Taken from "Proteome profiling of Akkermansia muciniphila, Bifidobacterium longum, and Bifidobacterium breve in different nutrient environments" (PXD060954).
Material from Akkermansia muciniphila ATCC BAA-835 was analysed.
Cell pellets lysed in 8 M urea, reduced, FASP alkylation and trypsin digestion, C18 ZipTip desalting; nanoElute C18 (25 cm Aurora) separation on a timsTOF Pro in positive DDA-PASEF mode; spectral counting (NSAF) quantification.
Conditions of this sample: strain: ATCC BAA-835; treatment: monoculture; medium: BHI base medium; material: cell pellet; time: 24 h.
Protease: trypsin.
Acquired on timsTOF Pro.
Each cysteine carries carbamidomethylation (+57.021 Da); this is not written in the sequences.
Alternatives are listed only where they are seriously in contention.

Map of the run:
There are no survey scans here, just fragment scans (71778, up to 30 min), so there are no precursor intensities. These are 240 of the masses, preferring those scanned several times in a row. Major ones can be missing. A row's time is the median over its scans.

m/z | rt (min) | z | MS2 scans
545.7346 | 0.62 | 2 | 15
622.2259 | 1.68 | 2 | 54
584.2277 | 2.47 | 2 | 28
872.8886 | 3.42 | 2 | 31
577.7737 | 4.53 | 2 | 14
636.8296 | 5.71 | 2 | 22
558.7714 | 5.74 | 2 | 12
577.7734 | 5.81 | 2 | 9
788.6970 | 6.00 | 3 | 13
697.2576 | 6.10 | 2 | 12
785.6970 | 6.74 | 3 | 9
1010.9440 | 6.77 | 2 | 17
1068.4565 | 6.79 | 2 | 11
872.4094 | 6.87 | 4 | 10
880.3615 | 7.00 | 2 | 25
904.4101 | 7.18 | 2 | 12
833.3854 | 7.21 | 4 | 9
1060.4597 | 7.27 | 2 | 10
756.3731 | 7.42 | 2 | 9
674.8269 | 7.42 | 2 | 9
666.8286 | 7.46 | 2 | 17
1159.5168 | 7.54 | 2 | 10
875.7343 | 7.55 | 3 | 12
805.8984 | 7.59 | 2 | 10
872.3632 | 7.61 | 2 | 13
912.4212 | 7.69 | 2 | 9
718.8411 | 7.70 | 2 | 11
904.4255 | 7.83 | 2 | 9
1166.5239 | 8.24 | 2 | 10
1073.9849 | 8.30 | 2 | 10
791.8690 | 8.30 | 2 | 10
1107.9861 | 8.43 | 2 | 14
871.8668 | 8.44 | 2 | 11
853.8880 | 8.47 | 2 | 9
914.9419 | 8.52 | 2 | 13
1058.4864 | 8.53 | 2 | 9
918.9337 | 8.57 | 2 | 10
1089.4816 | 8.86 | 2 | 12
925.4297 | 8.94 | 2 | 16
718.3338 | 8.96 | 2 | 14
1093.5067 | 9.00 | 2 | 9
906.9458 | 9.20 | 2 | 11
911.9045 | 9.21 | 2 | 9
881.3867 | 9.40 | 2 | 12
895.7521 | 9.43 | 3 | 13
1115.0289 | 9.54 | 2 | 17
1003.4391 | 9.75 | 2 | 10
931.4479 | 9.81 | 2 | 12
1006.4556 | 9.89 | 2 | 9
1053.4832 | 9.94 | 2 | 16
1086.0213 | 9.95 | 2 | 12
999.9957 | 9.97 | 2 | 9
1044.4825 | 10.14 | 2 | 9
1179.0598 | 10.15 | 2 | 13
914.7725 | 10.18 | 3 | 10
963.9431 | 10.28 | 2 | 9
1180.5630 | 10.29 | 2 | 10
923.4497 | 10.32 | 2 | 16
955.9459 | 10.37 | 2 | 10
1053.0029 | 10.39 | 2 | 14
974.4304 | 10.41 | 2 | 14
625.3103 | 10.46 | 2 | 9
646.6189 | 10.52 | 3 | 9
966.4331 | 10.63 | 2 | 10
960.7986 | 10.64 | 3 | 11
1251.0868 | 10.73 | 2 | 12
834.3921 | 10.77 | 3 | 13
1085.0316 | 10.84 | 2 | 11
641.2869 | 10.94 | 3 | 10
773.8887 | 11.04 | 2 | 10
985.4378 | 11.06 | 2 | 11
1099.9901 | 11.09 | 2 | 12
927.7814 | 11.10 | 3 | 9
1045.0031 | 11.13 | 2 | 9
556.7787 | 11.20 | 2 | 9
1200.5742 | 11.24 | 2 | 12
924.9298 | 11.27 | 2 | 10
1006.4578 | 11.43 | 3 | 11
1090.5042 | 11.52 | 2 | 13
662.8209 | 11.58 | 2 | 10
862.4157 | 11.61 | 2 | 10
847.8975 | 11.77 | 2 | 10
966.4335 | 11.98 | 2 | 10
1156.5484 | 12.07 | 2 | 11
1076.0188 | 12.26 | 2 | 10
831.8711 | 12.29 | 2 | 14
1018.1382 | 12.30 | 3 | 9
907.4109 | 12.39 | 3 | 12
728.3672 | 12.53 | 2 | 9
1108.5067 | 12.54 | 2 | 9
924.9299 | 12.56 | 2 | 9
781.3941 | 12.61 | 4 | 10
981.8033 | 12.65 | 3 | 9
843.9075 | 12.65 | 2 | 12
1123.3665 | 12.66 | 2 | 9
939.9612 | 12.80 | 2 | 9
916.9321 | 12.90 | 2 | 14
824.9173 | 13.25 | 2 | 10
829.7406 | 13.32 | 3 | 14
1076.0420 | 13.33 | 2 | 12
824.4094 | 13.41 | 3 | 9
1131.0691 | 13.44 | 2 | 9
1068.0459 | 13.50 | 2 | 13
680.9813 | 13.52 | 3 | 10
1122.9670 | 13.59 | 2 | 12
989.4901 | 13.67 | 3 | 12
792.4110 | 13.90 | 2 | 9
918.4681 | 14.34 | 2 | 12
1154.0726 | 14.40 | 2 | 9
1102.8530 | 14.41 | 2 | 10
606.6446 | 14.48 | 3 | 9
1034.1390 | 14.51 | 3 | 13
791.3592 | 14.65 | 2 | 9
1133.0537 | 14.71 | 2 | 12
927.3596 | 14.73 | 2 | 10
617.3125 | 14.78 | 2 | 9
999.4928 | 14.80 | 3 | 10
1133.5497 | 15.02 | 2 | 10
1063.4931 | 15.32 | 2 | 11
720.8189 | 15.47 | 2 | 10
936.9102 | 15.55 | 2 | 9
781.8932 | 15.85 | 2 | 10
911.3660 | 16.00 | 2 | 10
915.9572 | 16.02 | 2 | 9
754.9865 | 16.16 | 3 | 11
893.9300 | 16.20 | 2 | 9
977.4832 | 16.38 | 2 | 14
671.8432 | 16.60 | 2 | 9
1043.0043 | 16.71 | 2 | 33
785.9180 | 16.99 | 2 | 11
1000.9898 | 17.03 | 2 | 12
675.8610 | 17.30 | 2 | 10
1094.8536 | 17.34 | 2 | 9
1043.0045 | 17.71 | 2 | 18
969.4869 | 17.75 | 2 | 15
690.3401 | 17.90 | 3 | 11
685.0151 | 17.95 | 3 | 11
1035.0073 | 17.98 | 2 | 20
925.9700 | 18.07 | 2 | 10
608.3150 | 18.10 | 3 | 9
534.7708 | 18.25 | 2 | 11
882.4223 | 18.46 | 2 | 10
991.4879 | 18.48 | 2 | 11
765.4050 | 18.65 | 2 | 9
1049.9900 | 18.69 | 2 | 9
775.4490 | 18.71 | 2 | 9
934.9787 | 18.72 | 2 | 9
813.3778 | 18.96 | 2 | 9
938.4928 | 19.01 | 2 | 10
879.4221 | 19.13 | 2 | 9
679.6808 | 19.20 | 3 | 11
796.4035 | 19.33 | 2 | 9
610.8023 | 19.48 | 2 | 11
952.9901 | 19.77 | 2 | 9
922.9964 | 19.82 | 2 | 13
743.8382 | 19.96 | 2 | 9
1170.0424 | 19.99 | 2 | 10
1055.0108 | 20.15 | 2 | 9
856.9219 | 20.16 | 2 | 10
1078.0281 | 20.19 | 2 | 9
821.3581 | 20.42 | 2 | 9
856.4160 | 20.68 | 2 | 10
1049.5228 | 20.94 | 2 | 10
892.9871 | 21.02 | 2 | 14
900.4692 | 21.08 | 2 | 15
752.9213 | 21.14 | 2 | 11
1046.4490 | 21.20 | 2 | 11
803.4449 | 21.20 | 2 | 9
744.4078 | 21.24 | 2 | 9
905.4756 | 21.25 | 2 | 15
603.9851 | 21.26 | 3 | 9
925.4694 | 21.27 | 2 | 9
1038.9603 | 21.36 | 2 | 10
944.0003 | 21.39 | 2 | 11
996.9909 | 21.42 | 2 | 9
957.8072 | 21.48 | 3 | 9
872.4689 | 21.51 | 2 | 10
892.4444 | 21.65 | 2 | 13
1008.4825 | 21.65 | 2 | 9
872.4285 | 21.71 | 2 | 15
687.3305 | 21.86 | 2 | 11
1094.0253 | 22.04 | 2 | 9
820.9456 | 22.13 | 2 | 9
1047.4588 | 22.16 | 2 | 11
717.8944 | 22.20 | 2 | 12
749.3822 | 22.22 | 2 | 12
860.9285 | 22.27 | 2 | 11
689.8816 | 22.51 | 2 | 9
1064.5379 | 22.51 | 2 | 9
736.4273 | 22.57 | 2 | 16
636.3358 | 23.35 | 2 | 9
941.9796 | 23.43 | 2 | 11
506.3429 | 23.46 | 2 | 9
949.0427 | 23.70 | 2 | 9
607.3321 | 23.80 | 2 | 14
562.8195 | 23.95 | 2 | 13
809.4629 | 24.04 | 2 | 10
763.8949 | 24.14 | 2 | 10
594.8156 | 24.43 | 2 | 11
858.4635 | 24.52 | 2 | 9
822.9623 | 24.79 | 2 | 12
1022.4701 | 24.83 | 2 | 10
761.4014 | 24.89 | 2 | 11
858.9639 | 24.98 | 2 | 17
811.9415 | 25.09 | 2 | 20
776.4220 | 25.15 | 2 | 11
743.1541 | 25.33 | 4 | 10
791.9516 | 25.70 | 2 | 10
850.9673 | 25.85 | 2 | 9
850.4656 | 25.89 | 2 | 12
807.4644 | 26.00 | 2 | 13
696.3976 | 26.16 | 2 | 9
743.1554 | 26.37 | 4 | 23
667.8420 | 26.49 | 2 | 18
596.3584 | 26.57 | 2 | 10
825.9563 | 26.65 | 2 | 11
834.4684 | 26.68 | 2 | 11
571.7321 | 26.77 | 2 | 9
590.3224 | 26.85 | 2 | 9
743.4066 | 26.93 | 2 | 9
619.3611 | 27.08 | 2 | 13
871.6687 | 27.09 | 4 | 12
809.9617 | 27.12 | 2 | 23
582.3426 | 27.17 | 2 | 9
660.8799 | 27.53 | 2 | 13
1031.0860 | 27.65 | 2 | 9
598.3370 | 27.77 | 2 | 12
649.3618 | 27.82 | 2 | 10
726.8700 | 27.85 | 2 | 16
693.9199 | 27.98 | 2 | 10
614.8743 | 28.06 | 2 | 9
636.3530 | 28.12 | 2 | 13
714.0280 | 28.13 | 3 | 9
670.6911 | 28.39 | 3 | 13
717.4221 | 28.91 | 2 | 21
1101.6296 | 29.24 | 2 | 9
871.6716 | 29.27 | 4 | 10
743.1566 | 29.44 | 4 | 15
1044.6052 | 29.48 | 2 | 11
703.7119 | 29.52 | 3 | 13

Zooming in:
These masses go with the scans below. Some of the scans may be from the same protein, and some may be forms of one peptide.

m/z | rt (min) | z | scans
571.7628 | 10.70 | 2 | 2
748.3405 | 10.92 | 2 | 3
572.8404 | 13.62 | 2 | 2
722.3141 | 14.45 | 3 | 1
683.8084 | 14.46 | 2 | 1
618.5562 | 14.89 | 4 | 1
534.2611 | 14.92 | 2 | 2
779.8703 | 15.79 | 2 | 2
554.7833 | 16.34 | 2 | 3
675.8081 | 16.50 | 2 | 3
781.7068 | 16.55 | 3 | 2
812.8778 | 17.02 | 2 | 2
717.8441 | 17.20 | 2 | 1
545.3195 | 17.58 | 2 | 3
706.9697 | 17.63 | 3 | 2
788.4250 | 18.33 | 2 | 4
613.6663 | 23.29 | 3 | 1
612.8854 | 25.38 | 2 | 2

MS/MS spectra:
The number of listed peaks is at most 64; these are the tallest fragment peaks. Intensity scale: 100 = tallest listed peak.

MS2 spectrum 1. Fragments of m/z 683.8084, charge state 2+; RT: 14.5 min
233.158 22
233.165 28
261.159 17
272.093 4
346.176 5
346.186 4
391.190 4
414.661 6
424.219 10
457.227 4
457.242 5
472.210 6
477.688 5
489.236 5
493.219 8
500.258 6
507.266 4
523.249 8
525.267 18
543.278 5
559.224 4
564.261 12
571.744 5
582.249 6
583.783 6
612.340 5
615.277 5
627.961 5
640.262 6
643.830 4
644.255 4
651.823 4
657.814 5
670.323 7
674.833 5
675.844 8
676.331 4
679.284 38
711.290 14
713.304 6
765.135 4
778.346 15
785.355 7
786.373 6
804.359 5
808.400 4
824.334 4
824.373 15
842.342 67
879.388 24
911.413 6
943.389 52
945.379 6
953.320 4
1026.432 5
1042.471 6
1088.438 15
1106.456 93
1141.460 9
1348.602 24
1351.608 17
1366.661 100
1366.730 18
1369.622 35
Call: FLYTYDAM(+15.99)GNR (very high, 99%)
From: Uncharacterized protein (Amuc_1385, B2UKT6)
Peak assignments:
233.165	a2
261.159	b2
346.186	y3
424.219	b3
472.210	y8++
493.219	y4
500.258	y5-CH4SO
507.266	b4-H2O
525.267	b4
564.261	y5
670.323	b5-H2O
679.284	y6
778.346	y7-CH4SO
785.355	b6-H2O
824.334	y7-H2O
842.342	y7
943.389	y8
1088.438	y9-H2O
1106.456	y9
Probably co-isolated: ILDNSIEDYER/2 at m/z 683.82, with b5 543.278, y4 582.249, y5 711.290, y6 824.373, y7 911.413

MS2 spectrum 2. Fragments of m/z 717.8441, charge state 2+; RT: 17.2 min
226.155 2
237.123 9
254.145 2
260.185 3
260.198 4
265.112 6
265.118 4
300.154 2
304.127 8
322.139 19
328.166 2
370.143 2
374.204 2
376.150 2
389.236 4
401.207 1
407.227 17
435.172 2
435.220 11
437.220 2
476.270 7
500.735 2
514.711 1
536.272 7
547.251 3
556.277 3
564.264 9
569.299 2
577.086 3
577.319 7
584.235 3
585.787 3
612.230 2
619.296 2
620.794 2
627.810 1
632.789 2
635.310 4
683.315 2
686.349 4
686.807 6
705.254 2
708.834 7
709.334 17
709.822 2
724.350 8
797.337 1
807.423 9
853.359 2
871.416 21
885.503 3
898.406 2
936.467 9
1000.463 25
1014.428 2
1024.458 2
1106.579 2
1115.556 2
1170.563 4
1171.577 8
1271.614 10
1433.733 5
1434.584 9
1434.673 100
Call: unidentified

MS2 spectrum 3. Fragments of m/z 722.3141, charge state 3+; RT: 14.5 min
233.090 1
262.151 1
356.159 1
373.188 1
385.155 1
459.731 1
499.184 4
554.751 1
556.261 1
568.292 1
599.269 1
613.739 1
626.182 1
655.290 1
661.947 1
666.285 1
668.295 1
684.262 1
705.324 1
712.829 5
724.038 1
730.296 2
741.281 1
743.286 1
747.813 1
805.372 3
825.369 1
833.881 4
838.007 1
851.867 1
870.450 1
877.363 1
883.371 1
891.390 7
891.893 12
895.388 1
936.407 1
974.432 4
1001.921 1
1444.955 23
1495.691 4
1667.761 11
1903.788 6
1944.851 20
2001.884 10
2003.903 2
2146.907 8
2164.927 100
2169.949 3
Call: YGYDGNANLREEQMFDSR (very high, 99%)
From: Uncharacterized protein (Amuc_1385, B2UKT6)
Peak assignments:
262.151	y2
356.159	a3
499.184	b4
599.269	y9++
655.290	y5
712.829	y11++
741.281	b7
805.372	y13++
825.369	y14-NH3++
833.881	y14++
891.390	y15++
891.893	y15++ iso1
1495.691	y12
1903.788	b16
1944.851	y16
2001.884	y17
2164.927	precursor

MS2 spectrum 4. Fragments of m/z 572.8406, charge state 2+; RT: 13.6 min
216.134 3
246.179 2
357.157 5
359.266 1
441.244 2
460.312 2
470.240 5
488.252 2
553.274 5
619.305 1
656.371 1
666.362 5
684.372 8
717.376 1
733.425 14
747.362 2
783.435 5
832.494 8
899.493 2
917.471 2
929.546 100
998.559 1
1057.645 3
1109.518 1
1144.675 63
Call: SKPVCITLVK (very high, 99%)
From: Uncharacterized protein (Amuc_1385, B2UKT6)
Peak assignments:
216.134	b2
246.179	y2
357.157	int PVC
359.266	y3
441.244	b8-H2O++
460.312	y4
470.240	int PVCI
488.252	int CITL
684.372	int PVCITL
733.425	y6
832.494	y7
899.493	b8
929.546	y8
998.559	b9
1057.645	y9
1144.675	precursor

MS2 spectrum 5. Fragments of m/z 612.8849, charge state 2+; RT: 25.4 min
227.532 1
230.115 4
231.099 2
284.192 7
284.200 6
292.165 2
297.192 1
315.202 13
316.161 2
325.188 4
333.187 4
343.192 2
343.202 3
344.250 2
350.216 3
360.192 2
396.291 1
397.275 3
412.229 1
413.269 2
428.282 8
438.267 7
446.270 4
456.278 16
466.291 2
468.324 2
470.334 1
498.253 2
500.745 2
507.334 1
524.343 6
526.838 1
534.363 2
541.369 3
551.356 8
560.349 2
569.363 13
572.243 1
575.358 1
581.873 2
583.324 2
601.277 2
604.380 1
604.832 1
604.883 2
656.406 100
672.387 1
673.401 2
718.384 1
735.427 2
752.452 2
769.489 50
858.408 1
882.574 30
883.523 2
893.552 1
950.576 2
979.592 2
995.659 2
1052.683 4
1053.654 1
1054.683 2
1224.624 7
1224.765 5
Call: TAGLLLPLLSAR (very high, 99%)
From: Uncharacterized protein (Amuc_0940, B2UQN7)
Peak assignments:
230.115	b3
316.161	y3-NH3
325.188	b4-H2O
333.187	y3
428.282	a5
438.267	b5-H2O
446.270	y4
456.278	b5
526.838	y10++
541.369	a6
551.356	b6-H2O
569.363	b6
656.406	y6
769.489	y7
882.574	y8
995.659	y9
1052.683	y10
1224.765	precursor

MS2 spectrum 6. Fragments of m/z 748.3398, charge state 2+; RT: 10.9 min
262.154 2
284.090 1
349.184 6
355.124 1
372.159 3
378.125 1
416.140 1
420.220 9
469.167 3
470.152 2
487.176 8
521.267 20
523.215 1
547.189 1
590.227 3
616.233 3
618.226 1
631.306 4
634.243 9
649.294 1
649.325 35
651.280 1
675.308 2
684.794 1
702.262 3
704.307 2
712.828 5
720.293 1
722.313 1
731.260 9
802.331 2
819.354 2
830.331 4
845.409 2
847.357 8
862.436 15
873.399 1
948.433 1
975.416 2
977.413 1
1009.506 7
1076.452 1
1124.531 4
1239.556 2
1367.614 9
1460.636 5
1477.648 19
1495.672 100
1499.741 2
Call: AGQDDFNVQTASSR (very high, 99%)
From: Uncharacterized protein (Amuc_1385, B2UKT6)
Peak assignments:
262.154	y2
349.184	y3
355.124	b4-NH3
416.140	int GQDD
420.220	y4
469.167	b5-H2O
470.152	b5-NH3
487.176	b5
521.267	y5
616.233	b6-H2O
634.243	b6
649.325	y6
675.308	y12-H2O++
704.307	y13-NH3++
712.828	y13++
731.260	b7-NH3
830.331	b8-NH3
845.409	y8-NH3
847.357	b8
862.436	y8
975.416	b9
1009.506	y9
1076.452	b10
1124.531	y10
1239.556	y11
1367.614	y12
1495.672	precursor

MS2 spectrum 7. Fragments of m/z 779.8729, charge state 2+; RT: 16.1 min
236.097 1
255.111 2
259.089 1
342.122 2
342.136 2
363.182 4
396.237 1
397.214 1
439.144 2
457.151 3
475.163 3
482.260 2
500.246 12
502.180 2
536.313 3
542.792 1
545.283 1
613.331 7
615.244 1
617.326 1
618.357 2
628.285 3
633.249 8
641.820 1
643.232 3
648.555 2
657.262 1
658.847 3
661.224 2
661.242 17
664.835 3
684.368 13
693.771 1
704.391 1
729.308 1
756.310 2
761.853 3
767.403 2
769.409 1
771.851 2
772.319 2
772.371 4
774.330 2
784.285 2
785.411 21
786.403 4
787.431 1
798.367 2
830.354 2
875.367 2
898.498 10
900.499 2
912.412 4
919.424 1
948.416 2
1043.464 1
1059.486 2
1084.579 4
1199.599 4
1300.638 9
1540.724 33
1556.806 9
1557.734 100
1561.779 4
Call: EETDWITAIHSEK (very high, 99%)
From: Uncharacterized protein (Amuc_0940, B2UQN7)
Peak assignments:
259.089	b2
342.136	b3-H2O
363.182	y3
457.151	b4-H2O
475.163	b4
500.246	y4
542.792	y9++
613.331	y5
633.249	a5
641.820	y11-H2O++
643.232	b5-H2O
661.242	b5
684.368	y6
756.310	b6-H2O
767.403	y7-H2O
774.330	b6
785.411	y7
875.367	b7
898.498	y8
1059.486	b9
1084.579	y9
1199.599	y10
1300.638	y11

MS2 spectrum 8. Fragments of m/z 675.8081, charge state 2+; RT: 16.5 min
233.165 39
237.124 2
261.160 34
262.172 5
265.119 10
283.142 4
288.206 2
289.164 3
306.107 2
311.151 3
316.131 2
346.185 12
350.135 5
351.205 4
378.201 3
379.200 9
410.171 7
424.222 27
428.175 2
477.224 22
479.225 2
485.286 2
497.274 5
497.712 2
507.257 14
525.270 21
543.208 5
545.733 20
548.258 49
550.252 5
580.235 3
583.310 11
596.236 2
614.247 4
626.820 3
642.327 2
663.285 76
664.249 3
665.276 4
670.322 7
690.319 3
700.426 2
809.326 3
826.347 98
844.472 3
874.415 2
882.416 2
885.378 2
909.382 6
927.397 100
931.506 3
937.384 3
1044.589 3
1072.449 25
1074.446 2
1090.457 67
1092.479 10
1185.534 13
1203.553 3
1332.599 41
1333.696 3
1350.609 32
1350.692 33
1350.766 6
Against scan 1, the neutral mass is about 16.00 Da lighter. Recurring here: scan 1's b2, b3, b4 and y3. Shifted by that mass: that scan's y4 to 477.224, y5 to 548.258, y6 to 663.285, y7 to 826.347, y8 to 927.397.
Call: FLYTYDAMGNR (very high, 99%)
From: Uncharacterized protein (Amuc_1385, B2UKT6)
Peak assignments:
233.165	a2
237.124	int YT-CO
261.160	b2
265.119	int YT
289.164	y2
346.185	y3
350.135	int YDA
378.201	int LYT
424.222	b3
477.224	y4
497.274	a4
507.257	b4-H2O
525.270	b4
543.208	int YTYD
545.733	y9++
548.258	y5
663.285	y6
670.322	b5-H2O
809.326	y7-NH3
826.347	y7
909.382	y8-H2O
927.397	y8
1072.449	y9-H2O
1090.457	y9
1185.534	y10-H2O
1203.553	y10
1350.609	precursor

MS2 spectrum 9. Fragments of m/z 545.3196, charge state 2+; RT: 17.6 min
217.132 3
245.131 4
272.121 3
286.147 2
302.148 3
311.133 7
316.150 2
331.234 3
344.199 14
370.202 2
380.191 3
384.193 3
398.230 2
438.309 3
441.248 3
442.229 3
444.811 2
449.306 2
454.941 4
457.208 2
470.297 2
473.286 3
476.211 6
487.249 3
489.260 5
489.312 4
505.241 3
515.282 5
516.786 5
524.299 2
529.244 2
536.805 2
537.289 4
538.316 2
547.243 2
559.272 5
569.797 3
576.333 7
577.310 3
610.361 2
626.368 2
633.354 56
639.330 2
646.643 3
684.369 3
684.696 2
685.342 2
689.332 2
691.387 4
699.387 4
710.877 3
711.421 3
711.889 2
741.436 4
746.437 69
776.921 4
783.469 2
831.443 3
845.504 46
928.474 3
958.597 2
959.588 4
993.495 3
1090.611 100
Call: MLVIGSSALAK (very high, 99%)
From: Uncharacterized protein (Amuc_0940, B2UQN7)
Peak assignments:
245.131	b2
331.234	y3
344.199	b3
536.805	precursor-NH3++
576.333	y6
633.354	y7
746.437	y8
845.504	y9
958.597	y10

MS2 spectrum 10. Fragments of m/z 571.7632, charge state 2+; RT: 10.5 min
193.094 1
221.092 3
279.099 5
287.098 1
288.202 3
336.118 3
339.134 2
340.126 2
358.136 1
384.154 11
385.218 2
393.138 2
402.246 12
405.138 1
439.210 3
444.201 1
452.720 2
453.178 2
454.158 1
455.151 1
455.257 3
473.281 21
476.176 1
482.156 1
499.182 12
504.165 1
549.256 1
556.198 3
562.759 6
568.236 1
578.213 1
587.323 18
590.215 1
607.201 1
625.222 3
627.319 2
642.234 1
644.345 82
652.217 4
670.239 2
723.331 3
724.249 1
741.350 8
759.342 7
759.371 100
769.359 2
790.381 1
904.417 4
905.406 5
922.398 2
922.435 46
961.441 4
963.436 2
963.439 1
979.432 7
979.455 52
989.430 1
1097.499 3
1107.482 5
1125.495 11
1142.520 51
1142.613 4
Relative to scan 3, this peptide measures about 1022.41 Da lighter. Shared peaks include scan 3's b4. Moved by the same mass: scan 3's y12 to 473.281 (y4 here), y16 to 922.435 (y8 here), y17 to 979.455 (y9 here).
Call: YGYDGNANLR (very high, 99%)
From: Uncharacterized protein (Amuc_1385, B2UKT6)
Peak assignments:
193.094	a2
221.092	b2
279.099	int YD
287.098	int DGN
288.202	y2
336.118	int GYD
358.136	int DGNA
384.154	b3
385.218	y3-NH3
393.138	int GYDG
402.246	y3
452.720	y8-H2O++
473.281	y4
499.182	b4
556.198	b5
562.759	precursor-H2O++
587.323	y5
627.319	y6-NH3
644.345	y6
670.239	b6
724.249	b7-NH3
759.371	y7
904.417	y8-H2O
905.406	y8-NH3
922.435	y8
961.441	y9-H2O
979.455	y9
1142.520	precursor

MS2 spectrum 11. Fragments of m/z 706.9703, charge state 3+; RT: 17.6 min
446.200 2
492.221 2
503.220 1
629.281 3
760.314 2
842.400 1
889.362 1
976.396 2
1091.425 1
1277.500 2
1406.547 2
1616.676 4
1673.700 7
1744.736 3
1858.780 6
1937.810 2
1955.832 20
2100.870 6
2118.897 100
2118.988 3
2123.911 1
Call: unidentified

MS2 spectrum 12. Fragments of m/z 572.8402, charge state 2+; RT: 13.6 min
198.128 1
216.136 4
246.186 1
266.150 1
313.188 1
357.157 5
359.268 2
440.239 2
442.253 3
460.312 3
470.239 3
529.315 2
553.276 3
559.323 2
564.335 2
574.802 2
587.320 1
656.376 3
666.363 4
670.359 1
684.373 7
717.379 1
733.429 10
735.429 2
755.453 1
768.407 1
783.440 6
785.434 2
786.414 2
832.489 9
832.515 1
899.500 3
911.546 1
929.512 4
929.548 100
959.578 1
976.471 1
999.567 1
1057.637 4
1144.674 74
Same precursor as scan 4 and at about the same time. The peaks in common include that scan's b8, y2, y3, y4, y6, y7, y8 and y9.
Call: SKPVCITLVK (very high, 99%)
From: Uncharacterized protein (Amuc_1385, B2UKT6)
Peak assignments:
216.136	b2
246.186	y2
313.188	b3
357.157	int PVC
359.268	y3
460.312	y4
470.239	int PVCI
564.335	precursor-NH3++
684.373	int PVCITL
733.429	y6
768.407	b7-H2O
786.414	b7
832.489	y7
899.500	b8
911.546	y8-H2O
929.548	y8
1057.637	y9
1144.674	precursor

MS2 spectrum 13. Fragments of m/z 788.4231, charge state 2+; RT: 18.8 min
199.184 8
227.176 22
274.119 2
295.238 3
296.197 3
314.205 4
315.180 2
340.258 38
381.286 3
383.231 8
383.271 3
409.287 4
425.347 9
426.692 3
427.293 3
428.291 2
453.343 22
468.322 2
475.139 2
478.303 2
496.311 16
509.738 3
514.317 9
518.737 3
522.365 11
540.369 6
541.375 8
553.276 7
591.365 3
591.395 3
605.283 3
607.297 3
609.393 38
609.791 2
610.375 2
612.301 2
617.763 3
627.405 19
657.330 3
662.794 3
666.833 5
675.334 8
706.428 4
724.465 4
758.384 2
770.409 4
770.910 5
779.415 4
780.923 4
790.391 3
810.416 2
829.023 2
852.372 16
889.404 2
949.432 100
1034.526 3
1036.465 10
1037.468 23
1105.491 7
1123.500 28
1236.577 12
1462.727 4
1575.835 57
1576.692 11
Call: LILLSSPPSDYGSAR (very high, 99%)
From: Uncharacterized protein (Amuc_0940, B2UQN7)
Peak assignments:
199.184	a2
227.176	b2
296.197	int LLS-H2O
314.205	int LLS
315.180	y3-H2O
340.258	b3
425.347	a4
426.692	y8++
453.343	b4
509.738	y10-H2O++
518.737	y10++
522.365	b5-H2O
540.369	b5
553.276	y5
609.393	b6-H2O
609.791	y12-H2O++
627.405	b6
666.833	y13-NH3++
675.334	y13++
724.465	b7
779.415	precursor-H2O++
852.372	y8
949.432	y9
1036.465	y10
1105.491	y11-H2O
1123.500	y11
1236.577	y12
1462.727	y14
1575.835	precursor

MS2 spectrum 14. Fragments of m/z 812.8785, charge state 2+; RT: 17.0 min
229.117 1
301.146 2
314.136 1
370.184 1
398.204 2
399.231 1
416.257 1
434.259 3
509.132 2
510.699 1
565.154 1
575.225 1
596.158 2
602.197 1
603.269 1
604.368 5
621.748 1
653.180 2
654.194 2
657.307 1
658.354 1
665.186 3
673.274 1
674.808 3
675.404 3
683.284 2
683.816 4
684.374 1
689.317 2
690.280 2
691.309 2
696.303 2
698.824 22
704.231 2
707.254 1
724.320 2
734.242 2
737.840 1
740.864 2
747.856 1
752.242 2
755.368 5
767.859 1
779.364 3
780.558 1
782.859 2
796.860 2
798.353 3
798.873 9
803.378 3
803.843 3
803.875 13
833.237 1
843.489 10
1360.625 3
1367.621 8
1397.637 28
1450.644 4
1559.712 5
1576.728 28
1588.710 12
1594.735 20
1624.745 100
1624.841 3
Call: unassigned

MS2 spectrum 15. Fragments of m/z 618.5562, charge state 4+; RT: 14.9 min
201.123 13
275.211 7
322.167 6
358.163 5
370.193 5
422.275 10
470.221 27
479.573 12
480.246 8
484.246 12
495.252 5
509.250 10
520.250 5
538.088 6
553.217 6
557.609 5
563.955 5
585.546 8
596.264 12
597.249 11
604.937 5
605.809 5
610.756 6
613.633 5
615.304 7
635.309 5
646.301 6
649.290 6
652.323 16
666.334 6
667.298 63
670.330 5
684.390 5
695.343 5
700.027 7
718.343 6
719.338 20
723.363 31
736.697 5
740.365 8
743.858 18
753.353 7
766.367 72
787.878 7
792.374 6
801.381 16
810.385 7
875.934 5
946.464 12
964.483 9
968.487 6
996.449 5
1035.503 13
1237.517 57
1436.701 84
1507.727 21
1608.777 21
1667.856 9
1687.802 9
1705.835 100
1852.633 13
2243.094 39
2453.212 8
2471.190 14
Call: DIETHAVPTAPEKDPFADDFKK (very high, 99%)
From: Uncharacterized protein (Amuc_1385, B2UKT6)
Peak assignments:
201.123	a2
275.211	y2
358.163	b3
422.275	y3
470.221	int PEKD
479.573	y12+++
484.246	y8++
509.250	b10-H2O++
596.264	b5
605.809	y10++
635.309	y5-NH3
649.290	b6-H2O
652.323	y5
667.298	b6
670.330	y11++
695.343	b13++
723.363	y6
743.858	b14-H2O++
766.367	b7
792.374	b15-H2O++
801.381	b15++
946.464	b9-H2O
964.483	b9
1035.503	b10
1436.701	y12
1507.727	y13
1608.777	y14
1687.802	y15-H2O
1705.835	y15
2243.094	y20
2471.190	precursor

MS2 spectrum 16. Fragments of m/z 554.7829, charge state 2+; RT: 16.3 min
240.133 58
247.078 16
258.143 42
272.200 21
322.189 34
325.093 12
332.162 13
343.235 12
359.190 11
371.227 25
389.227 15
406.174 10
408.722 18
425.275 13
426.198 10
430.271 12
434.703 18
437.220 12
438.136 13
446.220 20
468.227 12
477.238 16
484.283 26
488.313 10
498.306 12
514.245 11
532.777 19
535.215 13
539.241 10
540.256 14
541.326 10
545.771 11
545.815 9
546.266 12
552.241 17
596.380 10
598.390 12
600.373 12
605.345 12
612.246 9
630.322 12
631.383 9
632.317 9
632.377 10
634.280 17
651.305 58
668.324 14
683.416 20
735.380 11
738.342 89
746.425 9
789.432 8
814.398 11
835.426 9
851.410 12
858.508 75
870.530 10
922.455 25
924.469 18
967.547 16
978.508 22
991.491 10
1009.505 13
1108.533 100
Call: VSAISVDDFR (very high, 99%)
From: Uncharacterized protein (Amuc_0940, B2UQN7)
Peak assignments:
240.133	b3-H2O
258.143	b3
322.189	y2
343.235	a4
359.190	int SAIS
371.227	b4
437.220	y3
535.215	y4-NH3
545.771	precursor-H2O++
546.266	precursor-NH3++
552.241	y4
634.280	y5-NH3
651.305	y5
738.342	y6
851.410	y7
922.455	y8
991.491	y9-H2O
1009.505	y9

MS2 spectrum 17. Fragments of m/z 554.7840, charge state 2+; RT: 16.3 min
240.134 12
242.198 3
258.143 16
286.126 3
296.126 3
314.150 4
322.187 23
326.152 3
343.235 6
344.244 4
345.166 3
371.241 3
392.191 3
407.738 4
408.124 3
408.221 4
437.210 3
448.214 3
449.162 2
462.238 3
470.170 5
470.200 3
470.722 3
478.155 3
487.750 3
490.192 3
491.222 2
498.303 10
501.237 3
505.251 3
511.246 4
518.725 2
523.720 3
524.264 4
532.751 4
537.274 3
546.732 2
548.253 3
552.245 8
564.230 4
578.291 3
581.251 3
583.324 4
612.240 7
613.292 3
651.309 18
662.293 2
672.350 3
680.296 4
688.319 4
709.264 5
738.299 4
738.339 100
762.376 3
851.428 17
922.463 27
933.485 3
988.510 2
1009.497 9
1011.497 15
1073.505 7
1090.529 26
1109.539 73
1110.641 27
The same precursor as scan 16 and at about the same time. The peaks in common include that scan's y2, y3, y4, y5, y6, y7, y8 and y9.
Call: VSAISVDDFR (very high, 99%)
From: Uncharacterized protein (Amuc_0940, B2UQN7)
Peak assignments:
240.134	b3-H2O
258.143	b3
322.187	y2
437.210	y3
505.251	y9++
552.245	y4
651.309	y5
672.350	b7
738.339	y6
851.428	y7
922.463	y8
1009.497	y9

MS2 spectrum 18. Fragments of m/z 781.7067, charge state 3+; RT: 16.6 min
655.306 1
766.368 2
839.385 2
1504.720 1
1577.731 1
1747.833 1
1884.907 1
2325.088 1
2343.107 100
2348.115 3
Call: DIETHAVPTAPEKDPFADDFK (low, 60%)
From: Uncharacterized protein (Amuc_1385, B2UKT6), if the peptide is right
Peak assignments:
766.368	b7
839.385	y7
1504.720	b14
1577.731	y14
1747.833	y16
1884.907	y17
2343.107	precursor

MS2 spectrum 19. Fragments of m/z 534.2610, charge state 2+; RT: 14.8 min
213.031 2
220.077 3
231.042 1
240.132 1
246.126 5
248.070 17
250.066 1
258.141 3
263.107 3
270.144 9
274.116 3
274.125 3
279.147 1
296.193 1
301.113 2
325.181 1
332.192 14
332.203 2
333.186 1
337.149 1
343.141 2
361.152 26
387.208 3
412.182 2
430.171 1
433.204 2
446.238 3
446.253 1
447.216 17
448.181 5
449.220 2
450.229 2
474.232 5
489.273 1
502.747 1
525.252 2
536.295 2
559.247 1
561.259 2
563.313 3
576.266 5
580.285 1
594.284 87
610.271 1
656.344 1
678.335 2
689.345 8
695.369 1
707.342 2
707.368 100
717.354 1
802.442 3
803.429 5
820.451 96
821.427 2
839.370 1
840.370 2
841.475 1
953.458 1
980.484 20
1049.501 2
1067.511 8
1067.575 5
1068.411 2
Call: SCLIFDGQK (very high, 99%)
From: Uncharacterized protein (Amuc_1385, B2UKT6)
Peak assignments:
220.077	a2
248.070	b2
258.141	y2-NH3
301.113	int DGQ
332.192	y3
343.141	b3-H2O
361.152	b3
433.204	int IFDG
446.238	a4
447.216	y4
448.181	int FDGQ
474.232	b4
525.252	precursor-H2O++
576.266	y5-H2O
594.284	y5
707.368	y6
802.442	y7-H2O
803.429	y7-NH3
820.451	y7
980.484	y8
1067.511	precursor

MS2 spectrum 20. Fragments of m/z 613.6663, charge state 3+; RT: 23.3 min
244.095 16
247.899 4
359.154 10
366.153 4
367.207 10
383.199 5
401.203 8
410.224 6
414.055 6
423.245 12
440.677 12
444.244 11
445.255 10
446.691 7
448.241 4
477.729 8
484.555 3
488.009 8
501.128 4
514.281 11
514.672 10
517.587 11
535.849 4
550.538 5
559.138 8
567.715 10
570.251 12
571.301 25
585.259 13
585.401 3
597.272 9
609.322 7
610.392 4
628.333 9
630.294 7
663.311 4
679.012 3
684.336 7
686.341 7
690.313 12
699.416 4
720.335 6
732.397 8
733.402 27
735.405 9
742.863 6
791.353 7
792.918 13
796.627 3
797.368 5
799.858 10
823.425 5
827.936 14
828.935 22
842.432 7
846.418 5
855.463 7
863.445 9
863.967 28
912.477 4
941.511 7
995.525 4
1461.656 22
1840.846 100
Call: LAADTLIFNFPLNHPR (high, 90%)
From: Uncharacterized protein (Amuc_0940, B2UQN7)
Peak assignments:
367.207	y6++
571.301	y9++
733.402	y6
827.936	y14++
863.445	y15++
941.511	b9-H2O

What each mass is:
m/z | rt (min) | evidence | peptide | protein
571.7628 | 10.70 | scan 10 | YGYDGNANLR | Uncharacterized protein (B2UKT6)
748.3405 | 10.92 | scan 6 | AGQDDFNVQTASSR | Uncharacterized protein (B2UKT6)
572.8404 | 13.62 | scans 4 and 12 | SKPVCITLVK | Uncharacterized protein (B2UKT6)
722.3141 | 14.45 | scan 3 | YGYDGNANLREEQMFDSR | Uncharacterized protein (B2UKT6)
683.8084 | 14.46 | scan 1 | FLYTYDAM(+15.99)GNR | Uncharacterized protein (B2UKT6)
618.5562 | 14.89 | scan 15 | DIETHAVPTAPEKDPFADDFKK | Uncharacterized protein (B2UKT6)
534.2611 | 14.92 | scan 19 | SCLIFDGQK | Uncharacterized protein (B2UKT6)
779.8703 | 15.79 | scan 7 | EETDWITAIHSEK | Uncharacterized protein (B2UQN7)
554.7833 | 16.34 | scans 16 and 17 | VSAISVDDFR | Uncharacterized protein (B2UQN7)
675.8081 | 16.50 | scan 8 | FLYTYDAMGNR | Uncharacterized protein (B2UKT6)
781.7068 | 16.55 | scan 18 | DIETHAVPTAPEKDPFADDFK (uncertain) | Uncharacterized protein (B2UKT6), if the peptide is right
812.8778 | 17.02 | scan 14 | not assigned | -
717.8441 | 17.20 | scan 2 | not assigned | -
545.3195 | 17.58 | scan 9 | MLVIGSSALAK | Uncharacterized protein (B2UQN7)
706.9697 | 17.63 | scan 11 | not assigned | -
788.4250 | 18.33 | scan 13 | LILLSSPPSDYGSAR | Uncharacterized protein (B2UQN7)
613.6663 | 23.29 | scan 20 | LAADTLIFNFPLNHPR | Uncharacterized protein (B2UQN7)
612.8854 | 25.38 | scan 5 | TAGLLLPLLSAR | Uncharacterized protein (B2UQN7)

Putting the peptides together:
- Scans 1, 3, 4, 6, 8, 10, 12, 15 and 19: 7 peptides of Uncharacterized protein (Amuc_1385, B2UKT6). These scans cover residues 21-34, 82-90, 98-115, 123-143 and 147-168 of its 171 residues. Scan 18 may belong here too.
- Scans 5, 7, 9, 13, 16, 17 and 20: 6 peptides of Uncharacterized protein (Amuc_0940, B2UQN7). These scans cover residues 19-29, 39-54, 119-133, 241-253, 323-332 and 422-433 of its 449 residues.